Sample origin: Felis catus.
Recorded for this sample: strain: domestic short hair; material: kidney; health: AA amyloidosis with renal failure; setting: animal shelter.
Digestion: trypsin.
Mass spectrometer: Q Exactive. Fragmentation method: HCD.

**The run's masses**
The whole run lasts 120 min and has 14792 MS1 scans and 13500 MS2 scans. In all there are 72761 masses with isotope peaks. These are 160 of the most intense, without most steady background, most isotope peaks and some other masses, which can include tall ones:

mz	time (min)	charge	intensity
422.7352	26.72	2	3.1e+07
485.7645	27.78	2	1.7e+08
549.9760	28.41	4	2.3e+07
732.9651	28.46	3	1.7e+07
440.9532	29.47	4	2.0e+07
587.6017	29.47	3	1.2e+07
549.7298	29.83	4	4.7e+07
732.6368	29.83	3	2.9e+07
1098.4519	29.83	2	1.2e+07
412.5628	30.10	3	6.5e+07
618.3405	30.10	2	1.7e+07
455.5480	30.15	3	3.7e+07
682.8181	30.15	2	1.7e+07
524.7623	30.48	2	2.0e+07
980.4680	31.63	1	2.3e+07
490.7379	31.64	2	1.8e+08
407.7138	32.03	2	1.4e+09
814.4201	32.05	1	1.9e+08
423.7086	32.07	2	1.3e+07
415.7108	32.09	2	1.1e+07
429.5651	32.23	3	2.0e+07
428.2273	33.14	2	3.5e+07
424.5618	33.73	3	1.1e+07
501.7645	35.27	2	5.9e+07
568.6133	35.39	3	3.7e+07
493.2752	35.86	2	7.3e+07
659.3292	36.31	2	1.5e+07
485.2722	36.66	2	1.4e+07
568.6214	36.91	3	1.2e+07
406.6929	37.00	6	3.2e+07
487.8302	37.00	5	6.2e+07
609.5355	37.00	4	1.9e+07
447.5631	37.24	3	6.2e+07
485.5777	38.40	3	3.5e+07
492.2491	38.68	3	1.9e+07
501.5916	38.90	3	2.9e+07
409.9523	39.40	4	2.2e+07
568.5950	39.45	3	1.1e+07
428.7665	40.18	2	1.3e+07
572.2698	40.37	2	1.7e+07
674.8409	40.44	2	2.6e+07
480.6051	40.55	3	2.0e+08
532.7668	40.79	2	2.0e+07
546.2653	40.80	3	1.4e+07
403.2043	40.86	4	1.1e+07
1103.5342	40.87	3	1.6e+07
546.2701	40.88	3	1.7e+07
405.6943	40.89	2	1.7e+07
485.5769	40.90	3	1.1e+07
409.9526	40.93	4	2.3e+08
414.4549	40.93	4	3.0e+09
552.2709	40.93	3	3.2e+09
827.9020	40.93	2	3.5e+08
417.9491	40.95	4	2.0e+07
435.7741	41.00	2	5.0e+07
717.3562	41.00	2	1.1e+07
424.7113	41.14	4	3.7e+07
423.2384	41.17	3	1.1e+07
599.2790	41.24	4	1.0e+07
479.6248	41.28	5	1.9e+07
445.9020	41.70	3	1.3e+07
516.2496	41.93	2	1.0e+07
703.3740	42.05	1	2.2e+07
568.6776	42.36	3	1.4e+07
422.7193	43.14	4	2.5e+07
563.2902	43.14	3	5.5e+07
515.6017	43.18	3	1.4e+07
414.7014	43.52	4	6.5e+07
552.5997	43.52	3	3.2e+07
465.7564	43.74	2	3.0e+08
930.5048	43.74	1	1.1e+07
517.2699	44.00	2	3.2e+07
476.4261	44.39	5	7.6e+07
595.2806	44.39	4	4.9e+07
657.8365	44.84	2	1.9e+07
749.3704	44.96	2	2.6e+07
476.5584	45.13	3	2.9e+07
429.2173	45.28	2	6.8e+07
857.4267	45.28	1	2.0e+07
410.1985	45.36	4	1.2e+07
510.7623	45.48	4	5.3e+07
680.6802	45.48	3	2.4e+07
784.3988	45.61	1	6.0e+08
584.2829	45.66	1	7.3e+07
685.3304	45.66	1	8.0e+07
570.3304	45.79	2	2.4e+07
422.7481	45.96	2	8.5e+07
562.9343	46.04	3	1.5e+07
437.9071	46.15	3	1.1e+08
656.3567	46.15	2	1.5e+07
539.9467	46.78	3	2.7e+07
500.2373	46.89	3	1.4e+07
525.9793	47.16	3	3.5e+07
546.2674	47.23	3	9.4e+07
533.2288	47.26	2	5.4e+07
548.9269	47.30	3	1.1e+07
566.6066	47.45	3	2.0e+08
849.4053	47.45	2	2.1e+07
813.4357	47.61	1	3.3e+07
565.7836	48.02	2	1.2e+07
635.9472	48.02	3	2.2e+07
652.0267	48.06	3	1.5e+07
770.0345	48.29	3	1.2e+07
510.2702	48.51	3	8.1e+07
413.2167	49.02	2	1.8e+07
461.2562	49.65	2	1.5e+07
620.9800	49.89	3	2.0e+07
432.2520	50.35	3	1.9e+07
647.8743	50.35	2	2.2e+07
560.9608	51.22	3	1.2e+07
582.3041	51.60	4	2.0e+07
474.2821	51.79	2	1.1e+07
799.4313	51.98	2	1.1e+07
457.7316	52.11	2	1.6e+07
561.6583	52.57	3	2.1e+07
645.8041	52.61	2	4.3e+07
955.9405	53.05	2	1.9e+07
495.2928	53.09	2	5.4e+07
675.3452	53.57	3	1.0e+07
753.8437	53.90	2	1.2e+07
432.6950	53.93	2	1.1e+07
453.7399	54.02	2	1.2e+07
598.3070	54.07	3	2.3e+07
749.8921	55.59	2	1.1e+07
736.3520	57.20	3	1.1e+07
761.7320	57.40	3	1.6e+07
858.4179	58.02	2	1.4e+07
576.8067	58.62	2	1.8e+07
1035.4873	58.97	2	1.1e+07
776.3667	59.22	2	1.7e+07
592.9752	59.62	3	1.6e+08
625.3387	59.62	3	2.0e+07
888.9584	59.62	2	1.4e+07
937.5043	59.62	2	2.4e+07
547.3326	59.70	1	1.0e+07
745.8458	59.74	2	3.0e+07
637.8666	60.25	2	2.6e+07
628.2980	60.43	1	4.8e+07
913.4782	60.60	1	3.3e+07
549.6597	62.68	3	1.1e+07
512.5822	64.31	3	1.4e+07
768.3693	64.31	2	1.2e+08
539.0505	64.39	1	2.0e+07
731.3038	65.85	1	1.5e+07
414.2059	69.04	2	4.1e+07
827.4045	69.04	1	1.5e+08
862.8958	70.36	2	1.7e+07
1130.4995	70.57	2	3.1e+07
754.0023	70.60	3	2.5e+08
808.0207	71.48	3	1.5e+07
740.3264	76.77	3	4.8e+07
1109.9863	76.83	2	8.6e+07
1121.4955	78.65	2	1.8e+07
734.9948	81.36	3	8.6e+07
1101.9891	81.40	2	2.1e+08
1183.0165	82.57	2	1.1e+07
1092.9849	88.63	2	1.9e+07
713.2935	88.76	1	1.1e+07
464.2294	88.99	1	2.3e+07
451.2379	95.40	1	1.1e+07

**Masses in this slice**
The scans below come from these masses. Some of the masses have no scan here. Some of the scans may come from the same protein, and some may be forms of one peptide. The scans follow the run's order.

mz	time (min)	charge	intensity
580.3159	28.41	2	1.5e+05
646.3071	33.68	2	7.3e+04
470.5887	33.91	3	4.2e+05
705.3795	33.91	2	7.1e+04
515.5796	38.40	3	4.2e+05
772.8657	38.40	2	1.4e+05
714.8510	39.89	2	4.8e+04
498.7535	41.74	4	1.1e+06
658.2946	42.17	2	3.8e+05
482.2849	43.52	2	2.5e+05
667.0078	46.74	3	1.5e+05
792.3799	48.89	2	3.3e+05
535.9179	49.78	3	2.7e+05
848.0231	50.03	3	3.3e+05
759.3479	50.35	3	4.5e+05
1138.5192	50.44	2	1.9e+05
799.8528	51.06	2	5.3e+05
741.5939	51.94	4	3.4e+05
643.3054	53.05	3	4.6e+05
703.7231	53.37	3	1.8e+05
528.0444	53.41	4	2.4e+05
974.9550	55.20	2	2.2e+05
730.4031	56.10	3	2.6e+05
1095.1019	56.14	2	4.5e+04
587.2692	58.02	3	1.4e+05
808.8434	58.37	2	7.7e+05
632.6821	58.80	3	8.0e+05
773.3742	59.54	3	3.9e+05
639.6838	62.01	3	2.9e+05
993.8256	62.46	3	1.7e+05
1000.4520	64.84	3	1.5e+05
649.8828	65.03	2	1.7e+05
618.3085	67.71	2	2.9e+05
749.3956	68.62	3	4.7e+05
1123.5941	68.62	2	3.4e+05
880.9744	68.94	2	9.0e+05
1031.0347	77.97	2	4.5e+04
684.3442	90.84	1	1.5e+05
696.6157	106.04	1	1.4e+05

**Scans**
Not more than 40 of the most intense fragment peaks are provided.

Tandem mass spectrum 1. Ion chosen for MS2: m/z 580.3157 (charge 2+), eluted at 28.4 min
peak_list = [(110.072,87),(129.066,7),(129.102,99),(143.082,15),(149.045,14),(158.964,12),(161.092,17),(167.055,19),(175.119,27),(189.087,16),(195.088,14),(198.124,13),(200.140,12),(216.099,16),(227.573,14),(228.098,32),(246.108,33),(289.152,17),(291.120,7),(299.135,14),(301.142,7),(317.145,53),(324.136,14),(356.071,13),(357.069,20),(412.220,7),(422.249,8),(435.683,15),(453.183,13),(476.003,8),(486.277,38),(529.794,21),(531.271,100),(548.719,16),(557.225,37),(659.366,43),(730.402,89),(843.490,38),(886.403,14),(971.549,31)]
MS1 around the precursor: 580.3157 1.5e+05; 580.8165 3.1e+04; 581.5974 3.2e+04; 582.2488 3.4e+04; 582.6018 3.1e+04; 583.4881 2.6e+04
Potential peptides:
1. TSGALAKPQMR | high, 99%
Ion assignments:
y4 531.27
y6 730.40
b4 317.15
y5 659.37
y9^2 486.28
y7 843.49
b3 246.11
b3-H2O 228.10
y9 971.55
y1 175.12
y10^2 529.79
a4 289.15
a2 161.09
internal SGA 216.10
b2 189.09
b4-H2O 299.14
internal AK 200.14
y7^2 422.25
internal GA 129.07
b5-H2O 412.22

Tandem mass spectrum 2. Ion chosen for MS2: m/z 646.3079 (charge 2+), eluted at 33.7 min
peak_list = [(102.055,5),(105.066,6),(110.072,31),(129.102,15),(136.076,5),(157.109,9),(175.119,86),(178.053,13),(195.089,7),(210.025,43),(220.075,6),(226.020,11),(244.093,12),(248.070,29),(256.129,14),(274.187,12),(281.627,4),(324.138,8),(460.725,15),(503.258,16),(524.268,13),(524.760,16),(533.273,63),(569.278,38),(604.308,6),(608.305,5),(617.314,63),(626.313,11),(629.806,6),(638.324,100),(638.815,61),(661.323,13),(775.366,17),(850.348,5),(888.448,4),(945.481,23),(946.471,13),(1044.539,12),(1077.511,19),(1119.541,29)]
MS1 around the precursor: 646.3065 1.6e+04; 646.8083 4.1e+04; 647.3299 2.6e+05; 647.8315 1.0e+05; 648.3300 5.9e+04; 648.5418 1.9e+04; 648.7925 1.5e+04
Potential peptides:
1. SC[Carbamidomethyl]VGLNGPGSTSR | high, 99%
Ion assignments:
y1 175.12
b2 248.07
y10 945.48
y8 775.37
y7 661.32
y11 1044.54
y1-H2O 157.11
y6 604.31
a2 220.08
y9 888.45

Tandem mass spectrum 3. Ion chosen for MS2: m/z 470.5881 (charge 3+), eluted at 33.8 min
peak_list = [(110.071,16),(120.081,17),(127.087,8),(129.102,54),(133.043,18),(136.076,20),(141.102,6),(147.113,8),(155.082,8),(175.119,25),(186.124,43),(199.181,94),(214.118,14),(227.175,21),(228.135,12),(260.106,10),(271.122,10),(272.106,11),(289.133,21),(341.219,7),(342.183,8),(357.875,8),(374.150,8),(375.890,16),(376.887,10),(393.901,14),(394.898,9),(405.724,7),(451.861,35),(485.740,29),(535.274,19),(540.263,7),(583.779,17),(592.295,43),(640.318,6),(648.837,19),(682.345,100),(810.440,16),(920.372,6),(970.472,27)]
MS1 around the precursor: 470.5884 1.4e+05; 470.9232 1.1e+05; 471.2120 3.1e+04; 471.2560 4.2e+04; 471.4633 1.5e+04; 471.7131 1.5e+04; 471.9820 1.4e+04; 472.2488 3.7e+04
Potential peptides:
1. LLNVC[Carbamidomethyl]KPC[Carbamidomethyl]HLR | high, 99%
Ion assignments:
y5 682.35
a2 199.18
y9^2 592.30
internal NV-CO 186.12
y7^2 485.74
y7 970.47
y1 175.12
internal C[Carbamidomethyl]K 289.13
b2 227.18
y10^2 648.84
y8^2 535.27
Imm-C(cam) 133.04
y9-NH3^2 583.78
y6 810.44
Imm-H 110.07
internal NV 214.12
internal LN 228.14
internal VC[Carbamidomethyl] 260.11
internal NVC[Carbamidomethyl] 374.15
y6^2 405.72
b3 341.22
y10-NH3^2 640.32

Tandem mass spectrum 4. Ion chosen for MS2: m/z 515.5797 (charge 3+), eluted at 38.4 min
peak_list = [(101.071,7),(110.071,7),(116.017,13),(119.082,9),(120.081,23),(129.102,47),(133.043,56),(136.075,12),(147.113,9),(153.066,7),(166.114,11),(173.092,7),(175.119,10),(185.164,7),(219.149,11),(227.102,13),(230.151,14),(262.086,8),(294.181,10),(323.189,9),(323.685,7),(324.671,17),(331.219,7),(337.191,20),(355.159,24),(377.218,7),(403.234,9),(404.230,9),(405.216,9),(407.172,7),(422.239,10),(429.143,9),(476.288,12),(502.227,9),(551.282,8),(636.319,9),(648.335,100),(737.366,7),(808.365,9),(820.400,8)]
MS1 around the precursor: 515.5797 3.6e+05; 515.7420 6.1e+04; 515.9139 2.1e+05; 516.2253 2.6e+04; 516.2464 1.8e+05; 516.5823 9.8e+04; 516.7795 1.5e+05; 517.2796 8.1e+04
Potential peptides:
1. TKFVC[Carbamidomethyl]TC[Carbamidomethyl]PEQFK | high, 99%
Ion assignments:
y5 648.34
Imm-C(cam) 133.04
y1-H2O 129.10
internal PEQ 355.16
Imm-F 120.08
y5^2 324.67
b2 230.15
internal PE 227.10
b4 476.29
y3 422.24
y2 294.18
b5 636.32
y1 147.11
y3-H2O 404.23
y3-NH3 405.22
y6 808.37
internal PEQF 502.23
internal C[Carbamidomethyl]T 262.09
y4 551.28
b3 377.22
b6 737.37
Imm-Q 101.07
internal FVC[Carbamidomethyl] 407.17

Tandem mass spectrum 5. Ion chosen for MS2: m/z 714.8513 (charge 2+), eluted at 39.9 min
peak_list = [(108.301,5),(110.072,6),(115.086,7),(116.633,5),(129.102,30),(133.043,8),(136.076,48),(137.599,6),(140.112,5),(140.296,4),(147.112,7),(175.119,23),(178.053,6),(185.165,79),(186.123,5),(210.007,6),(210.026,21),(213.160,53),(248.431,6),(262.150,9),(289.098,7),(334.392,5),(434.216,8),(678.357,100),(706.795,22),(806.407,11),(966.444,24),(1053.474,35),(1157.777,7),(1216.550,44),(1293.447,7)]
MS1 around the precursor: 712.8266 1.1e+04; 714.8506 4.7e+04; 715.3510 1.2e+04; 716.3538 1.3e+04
Potential peptides:
1. IVYSC[Carbamidomethyl]QPGYVSR | high, 99%
Ion assignments:
y6 678.36
a2 185.17
b2 213.16
Imm-Y 136.08
y10 1216.55
y9 1053.47
y8 966.44
y1 175.12
y7 806.41
y2 262.15
Imm-C(cam) 133.04
internal C[Carbamidomethyl]Q 289.10

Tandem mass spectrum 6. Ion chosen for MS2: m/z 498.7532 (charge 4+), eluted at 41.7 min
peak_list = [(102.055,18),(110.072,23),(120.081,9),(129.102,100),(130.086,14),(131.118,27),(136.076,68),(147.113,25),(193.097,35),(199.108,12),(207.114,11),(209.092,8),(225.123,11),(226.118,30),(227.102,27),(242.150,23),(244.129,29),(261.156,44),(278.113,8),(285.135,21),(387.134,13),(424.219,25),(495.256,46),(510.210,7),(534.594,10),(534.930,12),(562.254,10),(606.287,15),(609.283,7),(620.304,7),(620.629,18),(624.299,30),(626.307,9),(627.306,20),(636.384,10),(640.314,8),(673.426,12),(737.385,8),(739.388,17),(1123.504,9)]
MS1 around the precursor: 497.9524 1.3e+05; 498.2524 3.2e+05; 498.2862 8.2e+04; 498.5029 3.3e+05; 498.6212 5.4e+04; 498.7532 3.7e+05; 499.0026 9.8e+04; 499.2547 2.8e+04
Potential peptides: no confident match

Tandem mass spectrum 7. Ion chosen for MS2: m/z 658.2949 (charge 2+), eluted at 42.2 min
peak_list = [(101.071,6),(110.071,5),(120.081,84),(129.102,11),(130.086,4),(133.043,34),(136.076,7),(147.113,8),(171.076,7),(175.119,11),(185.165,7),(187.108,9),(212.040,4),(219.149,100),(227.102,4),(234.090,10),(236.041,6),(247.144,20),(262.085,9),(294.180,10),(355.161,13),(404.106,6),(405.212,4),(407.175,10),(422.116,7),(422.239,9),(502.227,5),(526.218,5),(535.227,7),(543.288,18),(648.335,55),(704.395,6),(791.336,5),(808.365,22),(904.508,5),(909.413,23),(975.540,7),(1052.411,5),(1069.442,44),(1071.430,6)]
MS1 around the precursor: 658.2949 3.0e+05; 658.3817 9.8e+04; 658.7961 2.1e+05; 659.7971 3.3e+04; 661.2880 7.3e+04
Relative to scan 4, this peptide measures about 229.14 Da lighter. Recurring here: that scan's y1, y2, y3, y5 and y6. Moved by the same mass: that scan's b4 to 247.14 (b2 here), b5 to 407.18 (b3 here).
Potential peptides:
1. FVC[Carbamidomethyl]TC[Carbamidomethyl]PEQFK | high, 99%
Ion assignments:
a2 219.15
Imm-F 120.08
y5 648.34
y8 1069.44
Imm-C(cam) 133.04
y7 909.41
y6 808.37
b2 247.14
internal PEQ 355.16
y1-H2O 129.10
b3 407.18
y2 294.18
internal C[Carbamidomethyl]T-CO 234.09
internal C[Carbamidomethyl]T 262.09
y3 422.24
y1 147.11
internal C[Carbamidomethyl]TC[Carbamidomethyl] 422.12
y8^2 535.23
Imm-Q 101.07
internal C[Carbamidomethyl]TC[Carbamidomethyl]-H2O 404.11
internal PEQF 502.23
y6-NH3 791.34
y8-NH3 1052.41
y8-H2O^2 526.22
y3-NH3 405.21
internal PE 227.10
y1-NH3 130.09

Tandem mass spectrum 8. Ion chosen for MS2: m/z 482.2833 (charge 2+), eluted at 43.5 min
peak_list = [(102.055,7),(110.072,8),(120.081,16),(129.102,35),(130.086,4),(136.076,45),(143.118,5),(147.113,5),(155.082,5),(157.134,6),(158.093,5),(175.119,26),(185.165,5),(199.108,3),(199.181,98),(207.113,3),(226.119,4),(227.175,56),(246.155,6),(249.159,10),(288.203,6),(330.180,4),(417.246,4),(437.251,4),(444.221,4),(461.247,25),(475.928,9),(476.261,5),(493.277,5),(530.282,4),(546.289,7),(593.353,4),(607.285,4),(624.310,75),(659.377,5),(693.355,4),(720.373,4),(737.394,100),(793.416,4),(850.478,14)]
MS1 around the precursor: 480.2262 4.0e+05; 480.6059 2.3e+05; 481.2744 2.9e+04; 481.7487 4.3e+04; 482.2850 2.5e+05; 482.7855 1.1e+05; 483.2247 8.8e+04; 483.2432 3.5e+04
Potential peptides:
1. LLIYNTAR | high, 99%
Ion assignments:
y6 737.39
a2 199.18
y5 624.31
b2 227.18
Imm-Y 136.08
y1 175.12
y4 461.25
y7 850.48
y2 246.16
y1-NH3 158.09
y6-NH3 720.37
y4-NH3 444.22
y5-NH3 607.29
y3-NH3 330.18

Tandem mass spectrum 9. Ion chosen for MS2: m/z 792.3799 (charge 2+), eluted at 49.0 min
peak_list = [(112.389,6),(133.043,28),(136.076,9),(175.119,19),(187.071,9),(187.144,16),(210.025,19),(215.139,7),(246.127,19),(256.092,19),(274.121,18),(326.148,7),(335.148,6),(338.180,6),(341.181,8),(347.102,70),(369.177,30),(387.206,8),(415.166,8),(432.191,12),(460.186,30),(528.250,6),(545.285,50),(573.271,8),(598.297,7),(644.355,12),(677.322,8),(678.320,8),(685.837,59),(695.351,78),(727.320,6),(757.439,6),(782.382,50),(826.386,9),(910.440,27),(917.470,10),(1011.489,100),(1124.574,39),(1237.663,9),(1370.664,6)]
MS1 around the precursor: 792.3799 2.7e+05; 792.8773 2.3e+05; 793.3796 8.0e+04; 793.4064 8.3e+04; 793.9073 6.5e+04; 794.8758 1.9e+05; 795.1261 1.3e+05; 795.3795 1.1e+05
Potential peptides:
1. GEC[Carbamidomethyl]LITQSPPYYR | high, 99%
Ion assignments:
y8 1011.49
y5 695.35
b3 347.10
y6 782.38
y9 1124.57
b4 460.19
Imm-C(cam) 133.04
y7 910.44
y1 175.12
internal C[Carbamidomethyl]L-CO 246.13
internal C[Carbamidomethyl]L 274.12
a4 432.19
Imm-Y 136.08
b2 187.07
y10 1237.66
internal C[Carbamidomethyl]LI 387.21
b5 573.27
y5-NH3 678.32
y4 598.30
y2 338.18
Probable co-eluting peptide: TLPGGNQC[Carbamidomethyl]IVPIC[Carbamidomethyl]R, 2+, precursor 792.91. Ions: b2 215.14, y2 335.15, y4 545.29, y5 644.36, y6 757.44, y7 917.47, y12 1370.66

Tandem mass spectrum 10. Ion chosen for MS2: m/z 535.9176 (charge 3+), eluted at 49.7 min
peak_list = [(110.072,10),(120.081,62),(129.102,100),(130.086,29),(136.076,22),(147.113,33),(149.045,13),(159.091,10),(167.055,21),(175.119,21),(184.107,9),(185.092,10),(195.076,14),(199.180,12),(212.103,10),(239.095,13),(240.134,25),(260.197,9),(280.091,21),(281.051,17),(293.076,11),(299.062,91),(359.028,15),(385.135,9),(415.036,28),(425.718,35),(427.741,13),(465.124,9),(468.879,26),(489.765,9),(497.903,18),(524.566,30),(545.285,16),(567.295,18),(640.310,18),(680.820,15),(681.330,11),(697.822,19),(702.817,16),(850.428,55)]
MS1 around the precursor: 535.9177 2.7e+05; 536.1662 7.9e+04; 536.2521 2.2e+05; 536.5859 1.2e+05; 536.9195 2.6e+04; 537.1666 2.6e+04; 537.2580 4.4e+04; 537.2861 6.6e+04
Potential peptides:
1. NPDGDEKPWC[Carbamidomethyl]FIK | high, 99%
Ion assignments:
y1-H2O 129.10
Imm-F 120.08
y6 850.43
y6^2 425.72
y1 147.11
y1-NH3 130.09
y11^2 697.82
y12^3 497.90
y4 567.30
y10^2 640.31
y8-H2O^2 545.29
b2-NH3 195.08
Imm-W 159.09
b2 212.10
y7^2 489.77
internal PDGD 385.14
a2 184.11
y2 260.20

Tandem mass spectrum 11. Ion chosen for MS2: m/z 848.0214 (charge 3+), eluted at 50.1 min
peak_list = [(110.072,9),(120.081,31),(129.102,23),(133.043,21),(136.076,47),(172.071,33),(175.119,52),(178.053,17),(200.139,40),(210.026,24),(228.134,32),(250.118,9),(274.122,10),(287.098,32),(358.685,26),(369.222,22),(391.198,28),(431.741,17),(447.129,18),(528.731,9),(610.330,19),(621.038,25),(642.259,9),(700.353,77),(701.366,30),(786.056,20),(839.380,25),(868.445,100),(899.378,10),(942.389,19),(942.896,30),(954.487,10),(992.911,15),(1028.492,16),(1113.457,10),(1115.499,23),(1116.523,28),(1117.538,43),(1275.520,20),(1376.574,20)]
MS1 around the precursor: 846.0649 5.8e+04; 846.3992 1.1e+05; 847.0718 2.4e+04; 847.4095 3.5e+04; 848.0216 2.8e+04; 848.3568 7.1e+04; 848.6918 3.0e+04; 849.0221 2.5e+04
Potential peptides:
1. NGDC[Carbamidomethyl]LVSGDTFTC[Carbamidomethyl]SC[Carbamidomethyl]PAPFSGHR | high, 99%
Ion assignments:
y8 868.45
y6 700.35
y1 175.12
b2 172.07
b3 287.10
Imm-F 120.08
y17^2+i 942.90
y10 1115.50
Imm-C(cam) 133.04
y11 1275.52
y12 1376.57
y17^2 942.39
b4 447.13
y9 1028.49
internal C[Carbamidomethyl]L 274.12
Imm-H 110.07
b6-NH3 642.26

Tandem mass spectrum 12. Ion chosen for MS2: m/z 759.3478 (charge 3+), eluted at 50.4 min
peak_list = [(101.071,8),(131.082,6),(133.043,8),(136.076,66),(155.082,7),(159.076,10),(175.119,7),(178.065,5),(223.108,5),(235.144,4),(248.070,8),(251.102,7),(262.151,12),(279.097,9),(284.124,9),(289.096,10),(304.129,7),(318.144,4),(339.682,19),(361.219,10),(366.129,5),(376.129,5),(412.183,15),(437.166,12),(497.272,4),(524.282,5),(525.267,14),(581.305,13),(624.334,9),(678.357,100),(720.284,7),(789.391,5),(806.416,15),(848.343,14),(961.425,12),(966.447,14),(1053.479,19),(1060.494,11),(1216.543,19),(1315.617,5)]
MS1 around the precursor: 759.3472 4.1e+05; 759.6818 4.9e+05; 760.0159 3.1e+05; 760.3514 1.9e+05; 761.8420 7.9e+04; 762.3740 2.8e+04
Compared with scan 5, this peptide measures about 847.33 Da heavier. The peaks in common include that scan's y1, y2, y6, y7, y8, y9 and y10. Shifted by that mass: scan 5's b2 to 1060.49 (b10 here).
Potential peptides:
1. ASYDPGEQIVYSC[Carbamidomethyl]QPGYVSR | high, 99%
Ion assignments:
y6 678.36
Imm-Y 136.08
y10 1216.54
y9 1053.48
y6^2 339.68
y7 806.42
internal PGEQ 412.18
internal PGEQI 525.27
b8 848.34
y8 966.45
y5 581.31
y2 262.15
b9 961.43
b4 437.17
b10 1060.49
b2 159.08
internal C[Carbamidomethyl]Q 289.10
y3 361.22
internal PGE 284.12
internal PGEQIV 624.33
internal YD 279.10
Imm-C(cam) 133.04
internal SC[Carbamidomethyl] 248.07
Imm-Q 101.07
b7 720.28
y1 175.12
b3-H2O 304.13
internal SY 251.10
internal PG 155.08
a2 131.08
internal SY-CO 223.11
internal SC[Carbamidomethyl]Q 376.13
y4 524.28
y11 1315.62
y7-NH3 789.39
internal SYD 366.13
internal PGY 318.14

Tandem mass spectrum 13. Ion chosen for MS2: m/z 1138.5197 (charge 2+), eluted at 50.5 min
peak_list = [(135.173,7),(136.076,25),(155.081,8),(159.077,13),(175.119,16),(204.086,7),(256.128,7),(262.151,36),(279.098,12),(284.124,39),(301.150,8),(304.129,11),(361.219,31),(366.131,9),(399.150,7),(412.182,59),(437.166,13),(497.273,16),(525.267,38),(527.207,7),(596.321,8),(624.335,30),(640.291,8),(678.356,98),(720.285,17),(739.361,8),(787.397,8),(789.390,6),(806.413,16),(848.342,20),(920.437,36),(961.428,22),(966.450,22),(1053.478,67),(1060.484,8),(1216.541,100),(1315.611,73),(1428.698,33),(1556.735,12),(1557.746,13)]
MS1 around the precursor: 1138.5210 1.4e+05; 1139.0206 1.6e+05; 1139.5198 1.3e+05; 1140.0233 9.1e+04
The same neutral mass as scan 12, in a different charge state and at about the same time. Shared peaks include that scan's y2, y3, y6, y7, y8, y9, y10 and y11.
Potential peptides:
1. ASYDPGEQIVYSC[Carbamidomethyl]QPGYVSR | high, 99%
Ion assignments:
y10 1216.54
y6 678.36
y11 1315.61
y9 1053.48
internal PGEQ 412.18
internal PGE 284.12
internal PGEQI 525.27
y2 262.15
y16^2 920.44
y12 1428.70
y3 361.22
internal PGEQIV 624.34
Imm-Y 136.08
y8 966.45
b9 961.43
b8 848.34
b7 720.29
y7 806.41
y1 175.12
b2 159.08
b4 437.17
internal YD 279.10
b3-H2O 304.13
internal SYD 366.13
b10 1060.48
internal PG 155.08
internal DPGE 399.15
y7-NH3 789.39

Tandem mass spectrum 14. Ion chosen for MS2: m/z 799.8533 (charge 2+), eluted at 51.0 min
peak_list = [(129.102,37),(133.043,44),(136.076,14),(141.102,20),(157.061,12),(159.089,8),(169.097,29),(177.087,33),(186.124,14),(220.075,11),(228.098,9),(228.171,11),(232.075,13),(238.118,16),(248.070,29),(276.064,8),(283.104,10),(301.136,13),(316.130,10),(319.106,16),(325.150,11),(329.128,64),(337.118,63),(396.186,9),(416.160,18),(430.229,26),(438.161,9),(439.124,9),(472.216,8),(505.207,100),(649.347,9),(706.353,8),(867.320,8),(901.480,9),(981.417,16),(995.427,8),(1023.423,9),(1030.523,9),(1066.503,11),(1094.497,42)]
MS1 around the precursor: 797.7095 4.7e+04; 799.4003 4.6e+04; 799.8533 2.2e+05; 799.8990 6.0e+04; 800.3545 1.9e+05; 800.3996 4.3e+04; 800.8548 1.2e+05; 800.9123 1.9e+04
Potential peptides:
1. VKWEYC[Carbamidomethyl]DIPAC[Carbamidomethyl]SA | high, 99%
Ion assignments:
y5 505.21
internal PAC[Carbamidomethyl] 329.13
y3 337.12
Imm-C(cam) 133.04
b8 1094.50
y2 177.09
internal PAC[Carbamidomethyl]S 416.16
b7 981.42
y3-H2O 319.11
Imm-Y 136.08
b2 228.17
a8 1066.50
b5 706.35
Imm-W 159.09

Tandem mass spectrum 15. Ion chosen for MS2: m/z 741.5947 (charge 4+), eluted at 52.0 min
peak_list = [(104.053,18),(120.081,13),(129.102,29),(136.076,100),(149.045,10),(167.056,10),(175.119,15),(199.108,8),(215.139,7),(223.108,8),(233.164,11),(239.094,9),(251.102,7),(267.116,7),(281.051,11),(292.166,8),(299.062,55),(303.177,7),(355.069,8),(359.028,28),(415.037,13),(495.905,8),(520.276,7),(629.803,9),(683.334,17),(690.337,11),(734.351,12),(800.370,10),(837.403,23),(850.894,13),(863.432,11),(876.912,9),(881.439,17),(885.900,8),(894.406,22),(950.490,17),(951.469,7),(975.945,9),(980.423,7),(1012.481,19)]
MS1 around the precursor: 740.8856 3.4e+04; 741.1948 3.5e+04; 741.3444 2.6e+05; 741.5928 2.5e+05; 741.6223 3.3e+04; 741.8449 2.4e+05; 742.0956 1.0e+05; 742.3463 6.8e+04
Potential peptides:
1. YKVEYPTMYSTDPENGHLFNC[Carbamidomethyl]IQR at M+1 | high, 99%
Ion assignments:
Imm-Y 136.08
y6 837.40
y15^2 894.41
b8 1012.48
Imm-M 104.05
y7 950.49
b5 683.33
b7 881.44
y1 175.12
Imm-F 120.08
y14^2 850.89
b7-H2O 863.43
y5 690.34
y13^2 800.37
y16^2 975.95
y10^2 629.80
b2 292.17
internal PT 199.11
internal YS-CO 223.11
y15-NH3^2 885.90
b4 520.28
internal YS 251.10
y2 303.18

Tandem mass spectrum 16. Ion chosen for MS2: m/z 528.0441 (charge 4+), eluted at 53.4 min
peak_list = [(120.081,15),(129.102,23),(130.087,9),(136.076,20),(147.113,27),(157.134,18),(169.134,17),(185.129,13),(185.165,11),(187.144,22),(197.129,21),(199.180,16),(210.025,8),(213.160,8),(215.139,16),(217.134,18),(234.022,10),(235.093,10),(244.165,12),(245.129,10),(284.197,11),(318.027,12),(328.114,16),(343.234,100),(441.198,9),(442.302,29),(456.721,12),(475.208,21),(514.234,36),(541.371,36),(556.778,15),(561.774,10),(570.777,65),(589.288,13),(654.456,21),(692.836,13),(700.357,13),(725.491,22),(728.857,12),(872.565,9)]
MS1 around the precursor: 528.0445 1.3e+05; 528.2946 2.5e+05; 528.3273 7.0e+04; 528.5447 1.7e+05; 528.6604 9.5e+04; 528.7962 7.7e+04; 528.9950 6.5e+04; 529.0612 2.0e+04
Potential peptides:
1. GRTC[Carbamidomethyl]PKPDDLPFAIVVPVK | high, 99%
Ion assignments:
y3 343.23
b10^2 570.78
b9^2 514.23
y5 541.37
y4 442.30
y1 147.11
y1-H2O 129.10
y7 725.49
internal VP 197.13
b4 475.21
y6 654.46
internal PF-CO 217.13
internal AI-CO 157.13
internal VP-CO 169.13
internal PDD 328.11
Imm-F 120.08
b6 700.36
b12^2 692.84
internal AI 185.13
b8^2 456.72
internal AIV 284.20
internal IV-CO 185.17
internal PF 245.13
b10-H2O^2 561.77
y1-NH3 130.09
internal PDDL 441.20
y8 872.57
internal IV 213.16

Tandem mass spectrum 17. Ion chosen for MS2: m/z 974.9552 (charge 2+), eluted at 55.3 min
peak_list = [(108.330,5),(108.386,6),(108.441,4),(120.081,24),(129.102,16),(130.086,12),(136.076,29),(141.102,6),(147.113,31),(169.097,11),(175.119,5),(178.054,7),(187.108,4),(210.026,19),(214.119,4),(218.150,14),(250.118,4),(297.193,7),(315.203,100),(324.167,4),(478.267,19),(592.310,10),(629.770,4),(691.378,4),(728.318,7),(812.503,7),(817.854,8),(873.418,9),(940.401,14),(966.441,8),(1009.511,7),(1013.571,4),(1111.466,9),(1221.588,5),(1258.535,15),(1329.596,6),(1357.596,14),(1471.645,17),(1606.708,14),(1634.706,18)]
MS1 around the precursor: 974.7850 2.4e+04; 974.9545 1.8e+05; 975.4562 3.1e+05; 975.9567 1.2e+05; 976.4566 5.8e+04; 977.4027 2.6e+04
Potential peptides:
1. C[Pyro-carbamidomethyl]PFPSRPDNGFVNYPAK | medium, 65%
Ion assignments:
y3 315.20
y1 147.11
Imm-Y 136.08
Imm-F 120.08
y4 478.27
b14 1634.71
b13 1471.65
y1-H2O 129.10
b11 1258.54
y2 218.15
b12 1357.60
b8 940.40
a14 1606.71
y1-NH3 130.09
internal PA 169.10
y5 592.31
b10 1111.47
p-NH3^2 966.44
b14^2 817.85
y3-H2O 297.19
b6 728.32
y9 1009.51
internal PA-CO 141.10
y11 1221.59
b11^2 629.77
internal VN 214.12
y6 691.38

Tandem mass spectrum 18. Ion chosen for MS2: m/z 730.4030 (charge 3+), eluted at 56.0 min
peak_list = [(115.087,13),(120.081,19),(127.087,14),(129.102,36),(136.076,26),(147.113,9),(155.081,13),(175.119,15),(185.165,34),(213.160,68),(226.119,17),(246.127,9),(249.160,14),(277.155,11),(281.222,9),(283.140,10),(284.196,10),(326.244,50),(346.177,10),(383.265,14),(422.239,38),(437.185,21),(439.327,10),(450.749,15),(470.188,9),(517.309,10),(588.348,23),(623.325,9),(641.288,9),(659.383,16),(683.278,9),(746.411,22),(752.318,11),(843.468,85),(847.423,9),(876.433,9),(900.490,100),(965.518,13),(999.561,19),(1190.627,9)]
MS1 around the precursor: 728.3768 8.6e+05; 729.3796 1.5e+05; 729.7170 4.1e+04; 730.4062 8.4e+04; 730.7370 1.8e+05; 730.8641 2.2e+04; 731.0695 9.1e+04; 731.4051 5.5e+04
Potential peptides:
1. LVILGPGEEGPQVGPSAAQTLR | high, 99%
Ion assignments:
y9 900.49
y8 843.47
b2 213.16
b3 326.24
y8^2 422.24
a2 185.17
y5 588.35
y7 746.41
y10 999.56
internal PQ 226.12
y6 659.38
y1 175.12
y9^2 450.75
internal GP-CO 127.09
internal VILG 383.27
internal GP 155.08
internal ILG 284.20
internal GPQ 283.14
b4 439.33
y4 517.31
internal PGEEG 470.19
y17^2 847.42

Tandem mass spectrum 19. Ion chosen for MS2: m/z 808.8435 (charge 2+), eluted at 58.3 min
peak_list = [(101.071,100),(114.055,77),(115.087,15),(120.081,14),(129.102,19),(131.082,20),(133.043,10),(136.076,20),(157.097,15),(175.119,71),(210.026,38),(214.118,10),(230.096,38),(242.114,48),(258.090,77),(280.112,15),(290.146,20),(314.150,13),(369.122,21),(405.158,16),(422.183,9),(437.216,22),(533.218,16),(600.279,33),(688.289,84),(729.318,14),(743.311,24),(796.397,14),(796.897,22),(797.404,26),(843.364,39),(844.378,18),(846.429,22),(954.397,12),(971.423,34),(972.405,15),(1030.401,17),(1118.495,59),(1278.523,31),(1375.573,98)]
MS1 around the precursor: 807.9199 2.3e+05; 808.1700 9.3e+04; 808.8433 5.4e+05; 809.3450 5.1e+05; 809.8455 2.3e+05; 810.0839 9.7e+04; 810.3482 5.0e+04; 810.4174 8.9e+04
Potential peptides:
1. [Acetyl]-AQPC[Carbamidomethyl]FQNEYFDR | high, 99%
Ion assignments:
Imm-Q 101.07
y10 1375.57
y10^2 688.29
internal PC[Carbamidomethyl] 258.09
b1 114.06
y1 175.12
y8 1118.50
b2 242.11
y6 843.36
internal PC[Carbamidomethyl]-CO 230.10
y7 971.42
y4 600.28
y9 1278.52
y11-H2O^2 743.31
y3 437.22
Imm-Y 136.08
y2 290.15
internal QPC[Carbamidomethyl]F 533.22
internal PC[Carbamidomethyl]F 405.16
y5 729.32
Imm-F 120.08
y7-NH3 954.40
a2 214.12
Imm-C(cam) 133.04
y6^2 422.18

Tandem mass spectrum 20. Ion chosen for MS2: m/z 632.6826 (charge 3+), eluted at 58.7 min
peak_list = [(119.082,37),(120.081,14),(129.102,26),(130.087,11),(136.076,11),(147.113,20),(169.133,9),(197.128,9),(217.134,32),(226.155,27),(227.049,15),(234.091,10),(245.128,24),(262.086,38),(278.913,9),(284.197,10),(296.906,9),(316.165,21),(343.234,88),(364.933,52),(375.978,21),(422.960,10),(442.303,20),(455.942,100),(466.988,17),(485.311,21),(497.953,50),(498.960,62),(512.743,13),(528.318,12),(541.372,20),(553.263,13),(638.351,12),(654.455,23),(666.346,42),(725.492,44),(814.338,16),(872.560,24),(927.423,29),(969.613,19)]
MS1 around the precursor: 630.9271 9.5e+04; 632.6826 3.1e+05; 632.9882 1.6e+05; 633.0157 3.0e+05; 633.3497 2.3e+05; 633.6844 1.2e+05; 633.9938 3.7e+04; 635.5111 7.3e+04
Relative to scan 16, the neutral mass is about 213.12 Da lighter. Shared peaks include that scan's y1, y3, y4, y5, y6, y7 and y8. Shifted by that mass: that scan's b4 to 262.09 (b2 here).
Potential peptides:
1. TC[Carbamidomethyl]PKPDDLPFAIVVPVK | high, 99%
Ion assignments:
y3 343.23
y7 725.49
internal PKPDDL 666.35
b2 262.09
b8 927.42
y1-H2O 129.10
y8 872.56
y6 654.46
y9^2 485.31
internal PFA 316.17
y4 442.30
y1 147.11
y5 541.37
y9 969.61
b7 814.34
Imm-F 120.08
b9^2 512.74
internal PKPDD 553.26
internal PFAIV 528.32
y1-NH3 130.09
a2 234.09
internal AIV 284.20

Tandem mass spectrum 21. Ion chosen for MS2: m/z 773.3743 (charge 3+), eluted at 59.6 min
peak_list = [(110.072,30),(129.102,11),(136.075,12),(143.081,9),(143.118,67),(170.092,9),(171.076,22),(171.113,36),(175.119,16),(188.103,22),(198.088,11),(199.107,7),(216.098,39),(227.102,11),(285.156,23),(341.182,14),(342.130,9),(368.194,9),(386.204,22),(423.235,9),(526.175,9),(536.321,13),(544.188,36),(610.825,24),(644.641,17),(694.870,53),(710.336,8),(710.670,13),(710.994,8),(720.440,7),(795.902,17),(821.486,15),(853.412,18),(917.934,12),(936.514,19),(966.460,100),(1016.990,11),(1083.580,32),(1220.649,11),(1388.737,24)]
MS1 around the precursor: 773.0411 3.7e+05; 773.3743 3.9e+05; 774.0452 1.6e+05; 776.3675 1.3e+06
Potential peptides:
1. GLNTPEDSDPAHFDTAILFTR at M+1 | high, 99%
Ion assignments:
y17^2 966.46
a2 143.12
y12^2 694.87
internal NT 216.10
internal PEDSD 544.19
b2 171.11
y9 1083.58
Imm-H 110.07
y10^2 610.83
y12 1388.74
b3 285.16
b4 386.20
internal NT-CO 188.10
y8 936.51
y15^2 853.41
y14^2 795.90
y1 175.12
y7 821.49
y4 536.32
y16^2 917.93
internal PE 227.10
y18^2 1016.99
y10 1220.65
internal NT-H2O 198.09
y3 423.24
internal PED 342.13
b4-H2O 368.19
y6 720.44
internal TP 199.11

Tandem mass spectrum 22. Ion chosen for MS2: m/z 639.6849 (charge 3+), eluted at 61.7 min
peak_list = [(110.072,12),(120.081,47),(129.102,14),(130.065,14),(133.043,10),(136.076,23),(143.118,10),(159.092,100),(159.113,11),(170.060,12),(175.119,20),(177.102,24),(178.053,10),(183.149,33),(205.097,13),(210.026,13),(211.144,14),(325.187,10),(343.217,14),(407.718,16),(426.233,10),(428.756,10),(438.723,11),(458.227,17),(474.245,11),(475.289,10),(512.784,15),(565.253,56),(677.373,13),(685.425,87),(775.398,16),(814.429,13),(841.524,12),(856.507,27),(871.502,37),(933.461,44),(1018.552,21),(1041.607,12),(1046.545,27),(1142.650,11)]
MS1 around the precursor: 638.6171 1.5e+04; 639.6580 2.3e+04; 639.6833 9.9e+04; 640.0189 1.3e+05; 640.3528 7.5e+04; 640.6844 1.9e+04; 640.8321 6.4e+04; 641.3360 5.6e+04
Potential peptides:
1. RFTC[Carbamidomethyl]PLTGIWPINTLK | fairly high, 90%
Ion assignments:
Imm-W 159.09
y6 685.43
b4 565.25
Imm-F 120.08
b8 933.46
y7 871.50
internal PL-CO 183.15
b9 1046.55
a9 1018.55
b8-H2O^2 458.23
b6 775.40
internal PL 211.14
y1-H2O 129.10
y6^2 343.22
y9 1041.61
b7^2 438.72
y10 1142.65
Imm-C(cam) 133.04
internal PINT 426.23
internal PIN 325.19
y4 475.29

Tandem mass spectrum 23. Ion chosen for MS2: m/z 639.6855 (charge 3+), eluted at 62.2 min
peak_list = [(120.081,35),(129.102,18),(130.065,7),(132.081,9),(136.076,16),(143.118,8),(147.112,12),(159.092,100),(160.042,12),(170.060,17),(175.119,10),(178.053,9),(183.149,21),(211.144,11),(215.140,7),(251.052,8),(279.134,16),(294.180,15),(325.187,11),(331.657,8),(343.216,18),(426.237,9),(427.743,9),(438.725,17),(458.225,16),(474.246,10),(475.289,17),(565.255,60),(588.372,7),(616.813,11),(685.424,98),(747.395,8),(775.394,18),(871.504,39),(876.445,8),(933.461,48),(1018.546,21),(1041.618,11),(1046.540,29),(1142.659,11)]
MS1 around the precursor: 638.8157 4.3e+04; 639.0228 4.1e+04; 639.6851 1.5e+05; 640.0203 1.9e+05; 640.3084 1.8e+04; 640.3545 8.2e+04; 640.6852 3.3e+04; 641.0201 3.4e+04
Same precursor as scan 22. Shared peaks include scan 22's b8, b9, y4, y6, y6^2, y7, y9 and y10.
Potential peptides:
1. RFTC[Carbamidomethyl]PLTGIWPINTLK | high, 99%
Ion assignments:
Imm-W 159.09
y6 685.42
b4 565.26
b8 933.46
y7 871.50
Imm-F 120.08
b9 1046.54
a9 1018.55
internal PL-CO 183.15
y6^2 343.22
b6 775.39
y1-H2O 129.10
b7^2 438.73
y4 475.29
b8-H2O^2 458.23
y1 147.11
internal PL 211.14
internal PIN 325.19
y10 1142.66
b10^2 616.81
y9 1041.62
y7-NH3^2 427.74
internal PINT 426.24
b7 876.45
a6 747.40
b5^2 331.66
internal LT 215.14
y5 588.37

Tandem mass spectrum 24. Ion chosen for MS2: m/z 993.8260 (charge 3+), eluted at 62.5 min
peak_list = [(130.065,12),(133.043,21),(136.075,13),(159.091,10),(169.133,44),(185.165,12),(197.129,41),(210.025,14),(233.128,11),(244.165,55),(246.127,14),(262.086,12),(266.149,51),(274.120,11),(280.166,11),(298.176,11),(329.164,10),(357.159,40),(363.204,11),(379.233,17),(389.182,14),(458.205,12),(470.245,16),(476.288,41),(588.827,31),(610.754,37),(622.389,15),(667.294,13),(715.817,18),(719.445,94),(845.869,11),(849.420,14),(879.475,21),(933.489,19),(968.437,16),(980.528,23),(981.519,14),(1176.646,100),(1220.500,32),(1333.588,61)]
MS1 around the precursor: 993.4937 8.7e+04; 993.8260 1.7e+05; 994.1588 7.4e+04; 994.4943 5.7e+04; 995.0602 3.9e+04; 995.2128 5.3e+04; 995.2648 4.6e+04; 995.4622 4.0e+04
Potential peptides:
1. C[Carbamidomethyl]TEEGRWSVDLPVC[Carbamidomethyl]LPVTC[Carbamidomethyl]PPPAIPK at M+1 | fairly high, 90%
Ion assignments:
y11 1176.65
y7 719.45
b11 1333.59
y2 244.17
internal PPA 266.15
internal PV-CO 169.13
internal PV 197.13
internal PPPAI 476.29
internal PVC[Carbamidomethyl] 357.16
b10^2 610.75
b10 1220.50
y11^2 588.83
y9 980.53
y8 879.48
a1 133.04
b12^2 715.82
internal PPAI 379.23
internal LPVC[Carbamidomethyl] 470.25
y6 622.39
b11^2 667.29
b2 262.09
internal PVTC[Carbamidomethyl] 458.21
internal PPPA 363.20
internal PVT-H2O 280.17
internal WS 274.12
internal PVT 298.18
Imm-W 159.09

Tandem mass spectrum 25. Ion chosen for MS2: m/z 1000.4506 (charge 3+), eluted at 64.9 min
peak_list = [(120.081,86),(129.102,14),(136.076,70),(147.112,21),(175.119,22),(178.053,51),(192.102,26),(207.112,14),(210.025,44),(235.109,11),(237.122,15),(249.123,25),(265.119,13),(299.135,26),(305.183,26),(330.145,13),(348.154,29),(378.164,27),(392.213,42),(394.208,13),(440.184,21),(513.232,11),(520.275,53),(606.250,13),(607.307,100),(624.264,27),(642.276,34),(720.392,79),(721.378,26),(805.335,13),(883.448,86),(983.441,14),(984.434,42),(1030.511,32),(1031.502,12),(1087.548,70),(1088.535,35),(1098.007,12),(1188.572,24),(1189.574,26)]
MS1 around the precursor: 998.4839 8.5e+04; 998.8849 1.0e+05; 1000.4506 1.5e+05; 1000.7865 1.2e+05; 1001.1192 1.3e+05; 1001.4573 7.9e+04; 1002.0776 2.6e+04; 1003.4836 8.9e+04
Potential peptides:
1. YTTFEYPNSISFSC[Carbamidomethyl]NTGFYLSGASSAK | high, 99%
Ion assignments:
y7 607.31
y9 883.45
Imm-F 120.08
y8 720.39
Imm-Y 136.08
y11 1087.55
y6 520.28
y4 392.21
b5 642.28
y10 1030.51
b3-H2O 348.15
internal TFE 378.16
b5-H2O 624.26
internal PNS 299.14
y12+i 1189.57
y3 305.18
internal TF 249.12
y12 1188.57
y1 147.11
internal FEY 440.18
a2 237.12
internal SF-CO 207.11
y19-H2O^2 983.44
y1-H2O 129.10
b6 805.34
b2 265.12
y21^2 1098.01
internal SF 235.11
b4 513.23

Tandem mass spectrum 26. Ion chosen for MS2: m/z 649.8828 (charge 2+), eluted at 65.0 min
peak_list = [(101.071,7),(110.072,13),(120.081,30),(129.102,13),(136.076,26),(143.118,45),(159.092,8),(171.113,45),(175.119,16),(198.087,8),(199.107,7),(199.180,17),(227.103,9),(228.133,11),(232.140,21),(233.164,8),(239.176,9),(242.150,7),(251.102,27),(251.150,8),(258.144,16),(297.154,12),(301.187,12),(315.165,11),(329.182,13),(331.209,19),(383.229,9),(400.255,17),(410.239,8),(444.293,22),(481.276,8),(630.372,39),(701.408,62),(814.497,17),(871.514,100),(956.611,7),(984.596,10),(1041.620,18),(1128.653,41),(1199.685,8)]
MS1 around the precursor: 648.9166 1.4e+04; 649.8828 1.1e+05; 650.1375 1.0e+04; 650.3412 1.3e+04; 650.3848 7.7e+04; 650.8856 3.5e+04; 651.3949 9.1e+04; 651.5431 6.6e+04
Potential peptides:
1. VASGLGLAWIVGR | high, 99%
Ion assignments:
y8 871.51
y6 701.41
a2 143.12
b2 171.11
y11 1128.65
y5 630.37
y4 444.29
y2 232.14
y3 331.21
y10 1041.62
y7 814.50
y1 175.12
b3 258.14
internal ASGL 329.18
b4-H2O 297.15
internal GLG 228.13
b4 315.17
y9 984.60
b5-H2O 410.24
Imm-W 159.09
y12 1199.69
internal GLA 242.15

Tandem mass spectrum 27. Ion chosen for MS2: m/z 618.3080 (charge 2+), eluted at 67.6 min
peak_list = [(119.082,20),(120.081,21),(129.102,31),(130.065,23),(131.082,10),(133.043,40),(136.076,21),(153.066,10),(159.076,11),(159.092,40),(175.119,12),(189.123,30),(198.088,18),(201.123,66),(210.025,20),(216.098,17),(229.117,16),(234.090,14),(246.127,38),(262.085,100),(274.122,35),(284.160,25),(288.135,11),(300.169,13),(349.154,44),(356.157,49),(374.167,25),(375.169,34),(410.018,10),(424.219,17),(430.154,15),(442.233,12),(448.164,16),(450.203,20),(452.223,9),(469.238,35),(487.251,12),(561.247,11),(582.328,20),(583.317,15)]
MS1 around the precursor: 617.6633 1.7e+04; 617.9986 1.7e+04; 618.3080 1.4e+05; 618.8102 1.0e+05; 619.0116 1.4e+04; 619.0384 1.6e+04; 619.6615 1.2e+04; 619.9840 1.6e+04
Potential peptides:
1. GTNTILWTC[Carbamidomethyl]LG | high, 99%
Ion assignments:
b4-H2O 356.16
y3 349.15
Imm-W 159.09
Imm-C(cam) 133.04
b5-H2O 469.24
internal TC[Carbamidomethyl]L 375.17
y2 189.12
b4 374.17
b6-H2O 582.33
y4 450.20
internal WTC[Carbamidomethyl] 448.16
internal WTC[Carbamidomethyl]-H2O 430.15
b5 487.25
internal LWTC[Carbamidomethyl] 561.25
b2 159.08
a2 131.08

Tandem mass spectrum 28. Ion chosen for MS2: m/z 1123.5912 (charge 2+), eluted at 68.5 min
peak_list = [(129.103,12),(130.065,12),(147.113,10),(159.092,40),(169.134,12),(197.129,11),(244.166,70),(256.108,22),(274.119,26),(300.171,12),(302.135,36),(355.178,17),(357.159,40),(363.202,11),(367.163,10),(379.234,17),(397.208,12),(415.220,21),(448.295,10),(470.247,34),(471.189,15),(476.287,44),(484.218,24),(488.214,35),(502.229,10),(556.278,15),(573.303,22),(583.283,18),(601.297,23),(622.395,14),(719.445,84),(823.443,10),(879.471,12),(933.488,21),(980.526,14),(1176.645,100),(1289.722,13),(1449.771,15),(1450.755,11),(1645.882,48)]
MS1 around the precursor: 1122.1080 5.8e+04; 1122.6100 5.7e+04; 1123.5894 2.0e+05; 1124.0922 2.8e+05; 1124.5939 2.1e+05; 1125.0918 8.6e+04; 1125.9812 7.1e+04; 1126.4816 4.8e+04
Potential peptides:
1. WSVDLPVC[Carbamidomethyl]LPVTC[Carbamidomethyl]PPPAIPK | high, 99%
Ion assignments:
y11 1176.65
y7 719.45
y2 244.17
y15 1645.88
internal PPPAI 476.29
internal PVC[Carbamidomethyl] 357.16
Imm-W 159.09
internal SVD 302.14
b4 488.21
internal LPVC[Carbamidomethyl] 470.25
b2 274.12
b5 601.30
a5 573.30
b2-H2O 256.11
internal SVDL 415.22
b5-H2O 583.28
b3-H2O 355.18
internal PPAI 379.23
y13 1449.77
y6 622.40
y9 980.53
y12 1289.72
internal PV-CO 169.13
y8 879.47
y1-H2O 129.10
internal PV 197.13
internal PPPA 363.20
y15^2 823.44
y1 147.11

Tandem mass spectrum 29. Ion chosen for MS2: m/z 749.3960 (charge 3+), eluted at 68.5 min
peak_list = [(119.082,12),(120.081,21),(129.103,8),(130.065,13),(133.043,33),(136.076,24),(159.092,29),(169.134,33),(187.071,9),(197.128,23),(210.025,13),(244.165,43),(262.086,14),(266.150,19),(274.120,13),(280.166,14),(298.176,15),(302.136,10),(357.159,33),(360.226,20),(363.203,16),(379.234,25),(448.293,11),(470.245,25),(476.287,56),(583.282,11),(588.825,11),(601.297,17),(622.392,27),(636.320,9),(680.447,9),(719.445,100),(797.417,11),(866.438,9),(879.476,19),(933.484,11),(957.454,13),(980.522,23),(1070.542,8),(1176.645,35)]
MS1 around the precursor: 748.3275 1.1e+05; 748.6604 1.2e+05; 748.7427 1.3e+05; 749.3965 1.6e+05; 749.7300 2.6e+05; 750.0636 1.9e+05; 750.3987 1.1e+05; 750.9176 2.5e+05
Same neutral mass as scan 28, in a different charge state and at about the same time. Shared peaks include that scan's b2, b5, y2, y6, y7, y8, y9 and y11.
Potential peptides:
1. WSVDLPVC[Carbamidomethyl]LPVTC[Carbamidomethyl]PPPAIPK | high, 99%
Ion assignments:
y7 719.45
internal PPPAI 476.29
y2 244.17
y11 1176.65
internal PV-CO 169.13
internal PVC[Carbamidomethyl] 357.16
Imm-C(cam) 133.04
Imm-W 159.09
y6 622.39
internal PPAI 379.23
internal LPVC[Carbamidomethyl] 470.25
y9 980.52
internal PV 197.13
y7^2 360.23
internal PPA 266.15
y8 879.48
b5 601.30
internal PPPA 363.20
internal PVT 298.18
internal PVT-H2O 280.17
internal TC[Carbamidomethyl] 262.09
b8 957.45
b2 274.12
b5-H2O 583.28
b7 797.42
y11^2 588.83
internal SVD 302.14
y1-H2O 129.10
b9 1070.54

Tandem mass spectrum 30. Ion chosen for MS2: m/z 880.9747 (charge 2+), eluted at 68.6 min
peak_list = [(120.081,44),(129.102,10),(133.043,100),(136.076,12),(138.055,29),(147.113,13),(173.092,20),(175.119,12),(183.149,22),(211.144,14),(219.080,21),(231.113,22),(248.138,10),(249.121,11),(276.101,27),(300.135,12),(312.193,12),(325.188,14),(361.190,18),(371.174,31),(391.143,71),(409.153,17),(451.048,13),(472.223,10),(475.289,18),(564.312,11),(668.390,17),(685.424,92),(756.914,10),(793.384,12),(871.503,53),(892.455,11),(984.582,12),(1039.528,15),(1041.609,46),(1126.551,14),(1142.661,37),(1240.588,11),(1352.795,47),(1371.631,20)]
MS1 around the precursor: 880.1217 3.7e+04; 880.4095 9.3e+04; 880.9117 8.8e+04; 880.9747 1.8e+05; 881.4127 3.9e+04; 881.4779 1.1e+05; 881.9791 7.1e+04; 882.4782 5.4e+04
Compared with scan 22, the neutral mass is about 156.10 Da lighter. Shared peaks include scan 22's y4, y6, y7, y9 and y10. Shifted by that mass: that scan's b4 to 409.15 (b3 here).
Potential peptides:
1. FTC[Carbamidomethyl]PLTGIWPINTLK | high, 99%
Ion assignments:
Imm-C(cam) 133.04
y6 685.42
b3-H2O 391.14
y7 871.50
y12 1352.80
y9 1041.61
Imm-F 120.08
y10 1142.66
internal C[Carbamidomethyl]PL 371.17
b2-H2O 231.11
internal PL-CO 183.15
y4 475.29
y6-NH3 668.39
b3 409.15
internal PL 211.14
internal PIN 325.19
y1 147.11
y8 984.58
internal PLT 312.19
b2 249.12
y1-H2O 129.10
internal TC[Carbamidomethyl]PL 472.22
y13^2 756.91

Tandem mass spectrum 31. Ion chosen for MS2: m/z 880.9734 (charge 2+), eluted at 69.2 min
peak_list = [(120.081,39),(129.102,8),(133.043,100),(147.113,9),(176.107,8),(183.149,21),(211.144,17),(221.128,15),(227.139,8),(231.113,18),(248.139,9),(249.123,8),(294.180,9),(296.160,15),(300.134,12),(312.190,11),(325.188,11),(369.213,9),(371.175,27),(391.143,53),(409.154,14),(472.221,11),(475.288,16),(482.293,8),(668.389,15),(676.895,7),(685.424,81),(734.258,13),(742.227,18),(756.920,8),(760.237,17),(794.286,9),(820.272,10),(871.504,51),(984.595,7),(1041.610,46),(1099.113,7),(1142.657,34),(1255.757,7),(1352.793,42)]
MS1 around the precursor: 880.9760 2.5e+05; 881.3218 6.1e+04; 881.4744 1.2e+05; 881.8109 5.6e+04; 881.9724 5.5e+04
The same precursor as scan 30. Shared peaks include scan 30's y4, y6, y7, y8, y9, y10, y12 and y13^2.
Potential peptides:
1. FTC[Carbamidomethyl]PLTGIWPINTLK | high, 99%
Ion assignments:
Imm-C(cam) 133.04
y6 685.42
b3-H2O 391.14
y7 871.50
y9 1041.61
y12 1352.79
Imm-F 120.08
y10 1142.66
internal C[Carbamidomethyl]PL 371.18
internal PL-CO 183.15
b2-H2O 231.11
internal PL 211.14
y4 475.29
a2 221.13
b3 409.15
internal TC[Carbamidomethyl]PL 472.22
internal PLT 312.19
internal PIN 325.19
internal PLT-H2O 294.18
internal PLTG 369.21
y1 147.11
y13^2 756.92
b2 249.12
y1-H2O 129.10
y8 984.60
y12^2 676.90

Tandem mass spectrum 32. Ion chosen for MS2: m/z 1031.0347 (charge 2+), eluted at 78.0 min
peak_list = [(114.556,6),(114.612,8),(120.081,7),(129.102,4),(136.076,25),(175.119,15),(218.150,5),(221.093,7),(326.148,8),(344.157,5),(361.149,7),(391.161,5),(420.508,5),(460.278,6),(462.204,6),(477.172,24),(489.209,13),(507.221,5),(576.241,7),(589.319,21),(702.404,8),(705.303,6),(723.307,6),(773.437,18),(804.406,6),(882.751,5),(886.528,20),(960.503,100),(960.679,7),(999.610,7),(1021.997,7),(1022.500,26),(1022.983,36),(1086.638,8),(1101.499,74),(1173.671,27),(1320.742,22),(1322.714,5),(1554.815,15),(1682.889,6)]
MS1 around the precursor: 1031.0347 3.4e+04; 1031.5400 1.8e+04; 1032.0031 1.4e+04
Potential peptides:
1. YGGTGASFFSSILAIEELAK | high, 99%
Ion assignments:
y11 1173.67
Imm-Y 136.08
y12 1320.74
y5 589.32
y8 886.53
y7 773.44
b6-H2O 489.21
y6 702.40
y10 1086.64
y9 999.61
Imm-F 120.08
b4-H2O 361.15
b7-H2O 576.24
b2 221.09
y16 1682.89
y4 460.28
b8-H2O 723.31
y2 218.15
b6 507.22
y1-H2O 129.10

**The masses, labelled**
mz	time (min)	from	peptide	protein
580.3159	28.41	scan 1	TSGALAKPQMR	Cytochrome c oxidase subunit 6C (A0ABI7Y279)
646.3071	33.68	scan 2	SC[Carbamidomethyl]VGLNGPGSTSR	ADAMTS4
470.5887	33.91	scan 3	LLNVC[Carbamidomethyl]KPC[Carbamidomethyl]HLR	TNFRSF17
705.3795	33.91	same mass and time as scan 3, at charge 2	LLNVC[Carbamidomethyl]KPC[Carbamidomethyl]HLR	TNFRSF17
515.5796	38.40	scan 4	TKFVC[Carbamidomethyl]TC[Carbamidomethyl]PEQFK	HABP2
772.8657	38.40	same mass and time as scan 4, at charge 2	TKFVC[Carbamidomethyl]TC[Carbamidomethyl]PEQFK	HABP2
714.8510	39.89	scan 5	IVYSC[Carbamidomethyl]QPGYVSR	APOH
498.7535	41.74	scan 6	not assigned	-
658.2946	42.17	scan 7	FVC[Carbamidomethyl]TC[Carbamidomethyl]PEQFK	HABP2
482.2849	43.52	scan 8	LLIYNTAR	ACADSB
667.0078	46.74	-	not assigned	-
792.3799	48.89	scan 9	GEC[Carbamidomethyl]LITQSPPYYR	HABP2
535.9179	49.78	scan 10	NPDGDEKPWC[Carbamidomethyl]FIK	HABP2
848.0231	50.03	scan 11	NGDC[Carbamidomethyl]LVSGDTFTC[Carbamidomethyl]SC[Carbamidomethyl]PAPFSGHR	HABP2
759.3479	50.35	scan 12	ASYDPGEQIVYSC[Carbamidomethyl]QPGYVSR	APOH
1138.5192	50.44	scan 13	ASYDPGEQIVYSC[Carbamidomethyl]QPGYVSR	APOH
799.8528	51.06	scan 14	VKWEYC[Carbamidomethyl]DIPAC[Carbamidomethyl]SA	HABP2
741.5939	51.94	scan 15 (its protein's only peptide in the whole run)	YKVEYPTMYSTDPENGHLFNC[Carbamidomethyl]IQR at M+1	MGST3 (rests on one peptide)
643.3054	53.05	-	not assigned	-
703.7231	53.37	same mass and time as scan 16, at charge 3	GRTC[Carbamidomethyl]PKPDDLPFAIVVPVK	APOH
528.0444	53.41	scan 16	GRTC[Carbamidomethyl]PKPDDLPFAIVVPVK	APOH
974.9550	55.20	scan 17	C[Pyro-carbamidomethyl]PFPSRPDNGFVNYPAK (uncertain)	APOH, if the peptide is right
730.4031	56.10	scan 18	LVILGPGEEGPQVGPSAAQTLR	ADAMTS4
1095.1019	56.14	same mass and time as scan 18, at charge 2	LVILGPGEEGPQVGPSAAQTLR	ADAMTS4
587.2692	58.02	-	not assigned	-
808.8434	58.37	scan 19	[Acetyl]-AQPC[Carbamidomethyl]FQNEYFDR	TNFRSF17
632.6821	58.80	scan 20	TC[Carbamidomethyl]PKPDDLPFAIVVPVK	APOH
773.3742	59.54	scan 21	GLNTPEDSDPAHFDTAILFTR at M+1	ADAMTS4
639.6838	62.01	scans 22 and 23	RFTC[Carbamidomethyl]PLTGIWPINTLK	APOH
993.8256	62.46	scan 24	C[Carbamidomethyl]TEEGRWSVDLPVC[Carbamidomethyl]LPVTC[Carbamidomethyl]PPPAIPK at M+1	APOH
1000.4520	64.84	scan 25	YTTFEYPNSISFSC[Carbamidomethyl]NTGFYLSGASSAK	APOH
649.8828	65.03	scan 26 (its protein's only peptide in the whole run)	VASGLGLAWIVGR	MGST3 (rests on one peptide)
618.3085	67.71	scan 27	GTNTILWTC[Carbamidomethyl]LG	TNFRSF17
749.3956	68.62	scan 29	WSVDLPVC[Carbamidomethyl]LPVTC[Carbamidomethyl]PPPAIPK	APOH
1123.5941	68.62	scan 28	WSVDLPVC[Carbamidomethyl]LPVTC[Carbamidomethyl]PPPAIPK	APOH
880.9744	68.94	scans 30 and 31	FTC[Carbamidomethyl]PLTGIWPINTLK	APOH
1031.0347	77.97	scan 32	YGGTGASFFSSILAIEELAK	ACADSB
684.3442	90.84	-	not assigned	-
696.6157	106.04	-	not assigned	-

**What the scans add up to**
- Scans 2, 18 and 21: 3 peptides of A disintegrin and metalloproteinase with thrombospondin motifs 4 (ADAMTS4, A0ABI7Y2J2). These scans cover residues 266-287, 295-315 and 373-385 of its 834 residues.
- Scans 3, 19 and 27: 3 peptides of BCMA TALL-1 binding domain-containing protein (TNFRSF17, A0ABI7W951). These scans cover residues 2-24 and 42-52 of its 176 residues.
- Scans 4, 7, 9, 10, 11 and 14: 6 peptides of Hyaluronan binding protein 2 (HABP2, A0ABI7W268). These scans cover residues 83-105, 121-133, 170-181, 246-258 and 264-276 of its 556 residues.
- Scans 5, 12, 13, 16, 20, 22, 23, 24, 25, 28, 29, 30 and 31: 9 peptides of Beta-2-glycoprotein 1 (APOH, A0ABI7X0V5). These scans cover residues 20-58, 63-78 and 97-149 of its 382 residues. Scan 17 may belong here too.
- Scans 8 and 32: 2 peptides of Short/branched chain specific acyl-CoA dehydrogenase, mitochondrial (ACADSB, A0ABI7X857). These scans cover residues 147-166 and 384-391 of its 468 residues.
- Scans 15 and 26: 2 peptides of Microsomal glutathione S-transferase 3 (MGST3, A0ABI7W1S3). These scans cover residues 65-88 and 114-126 of its 181 residues.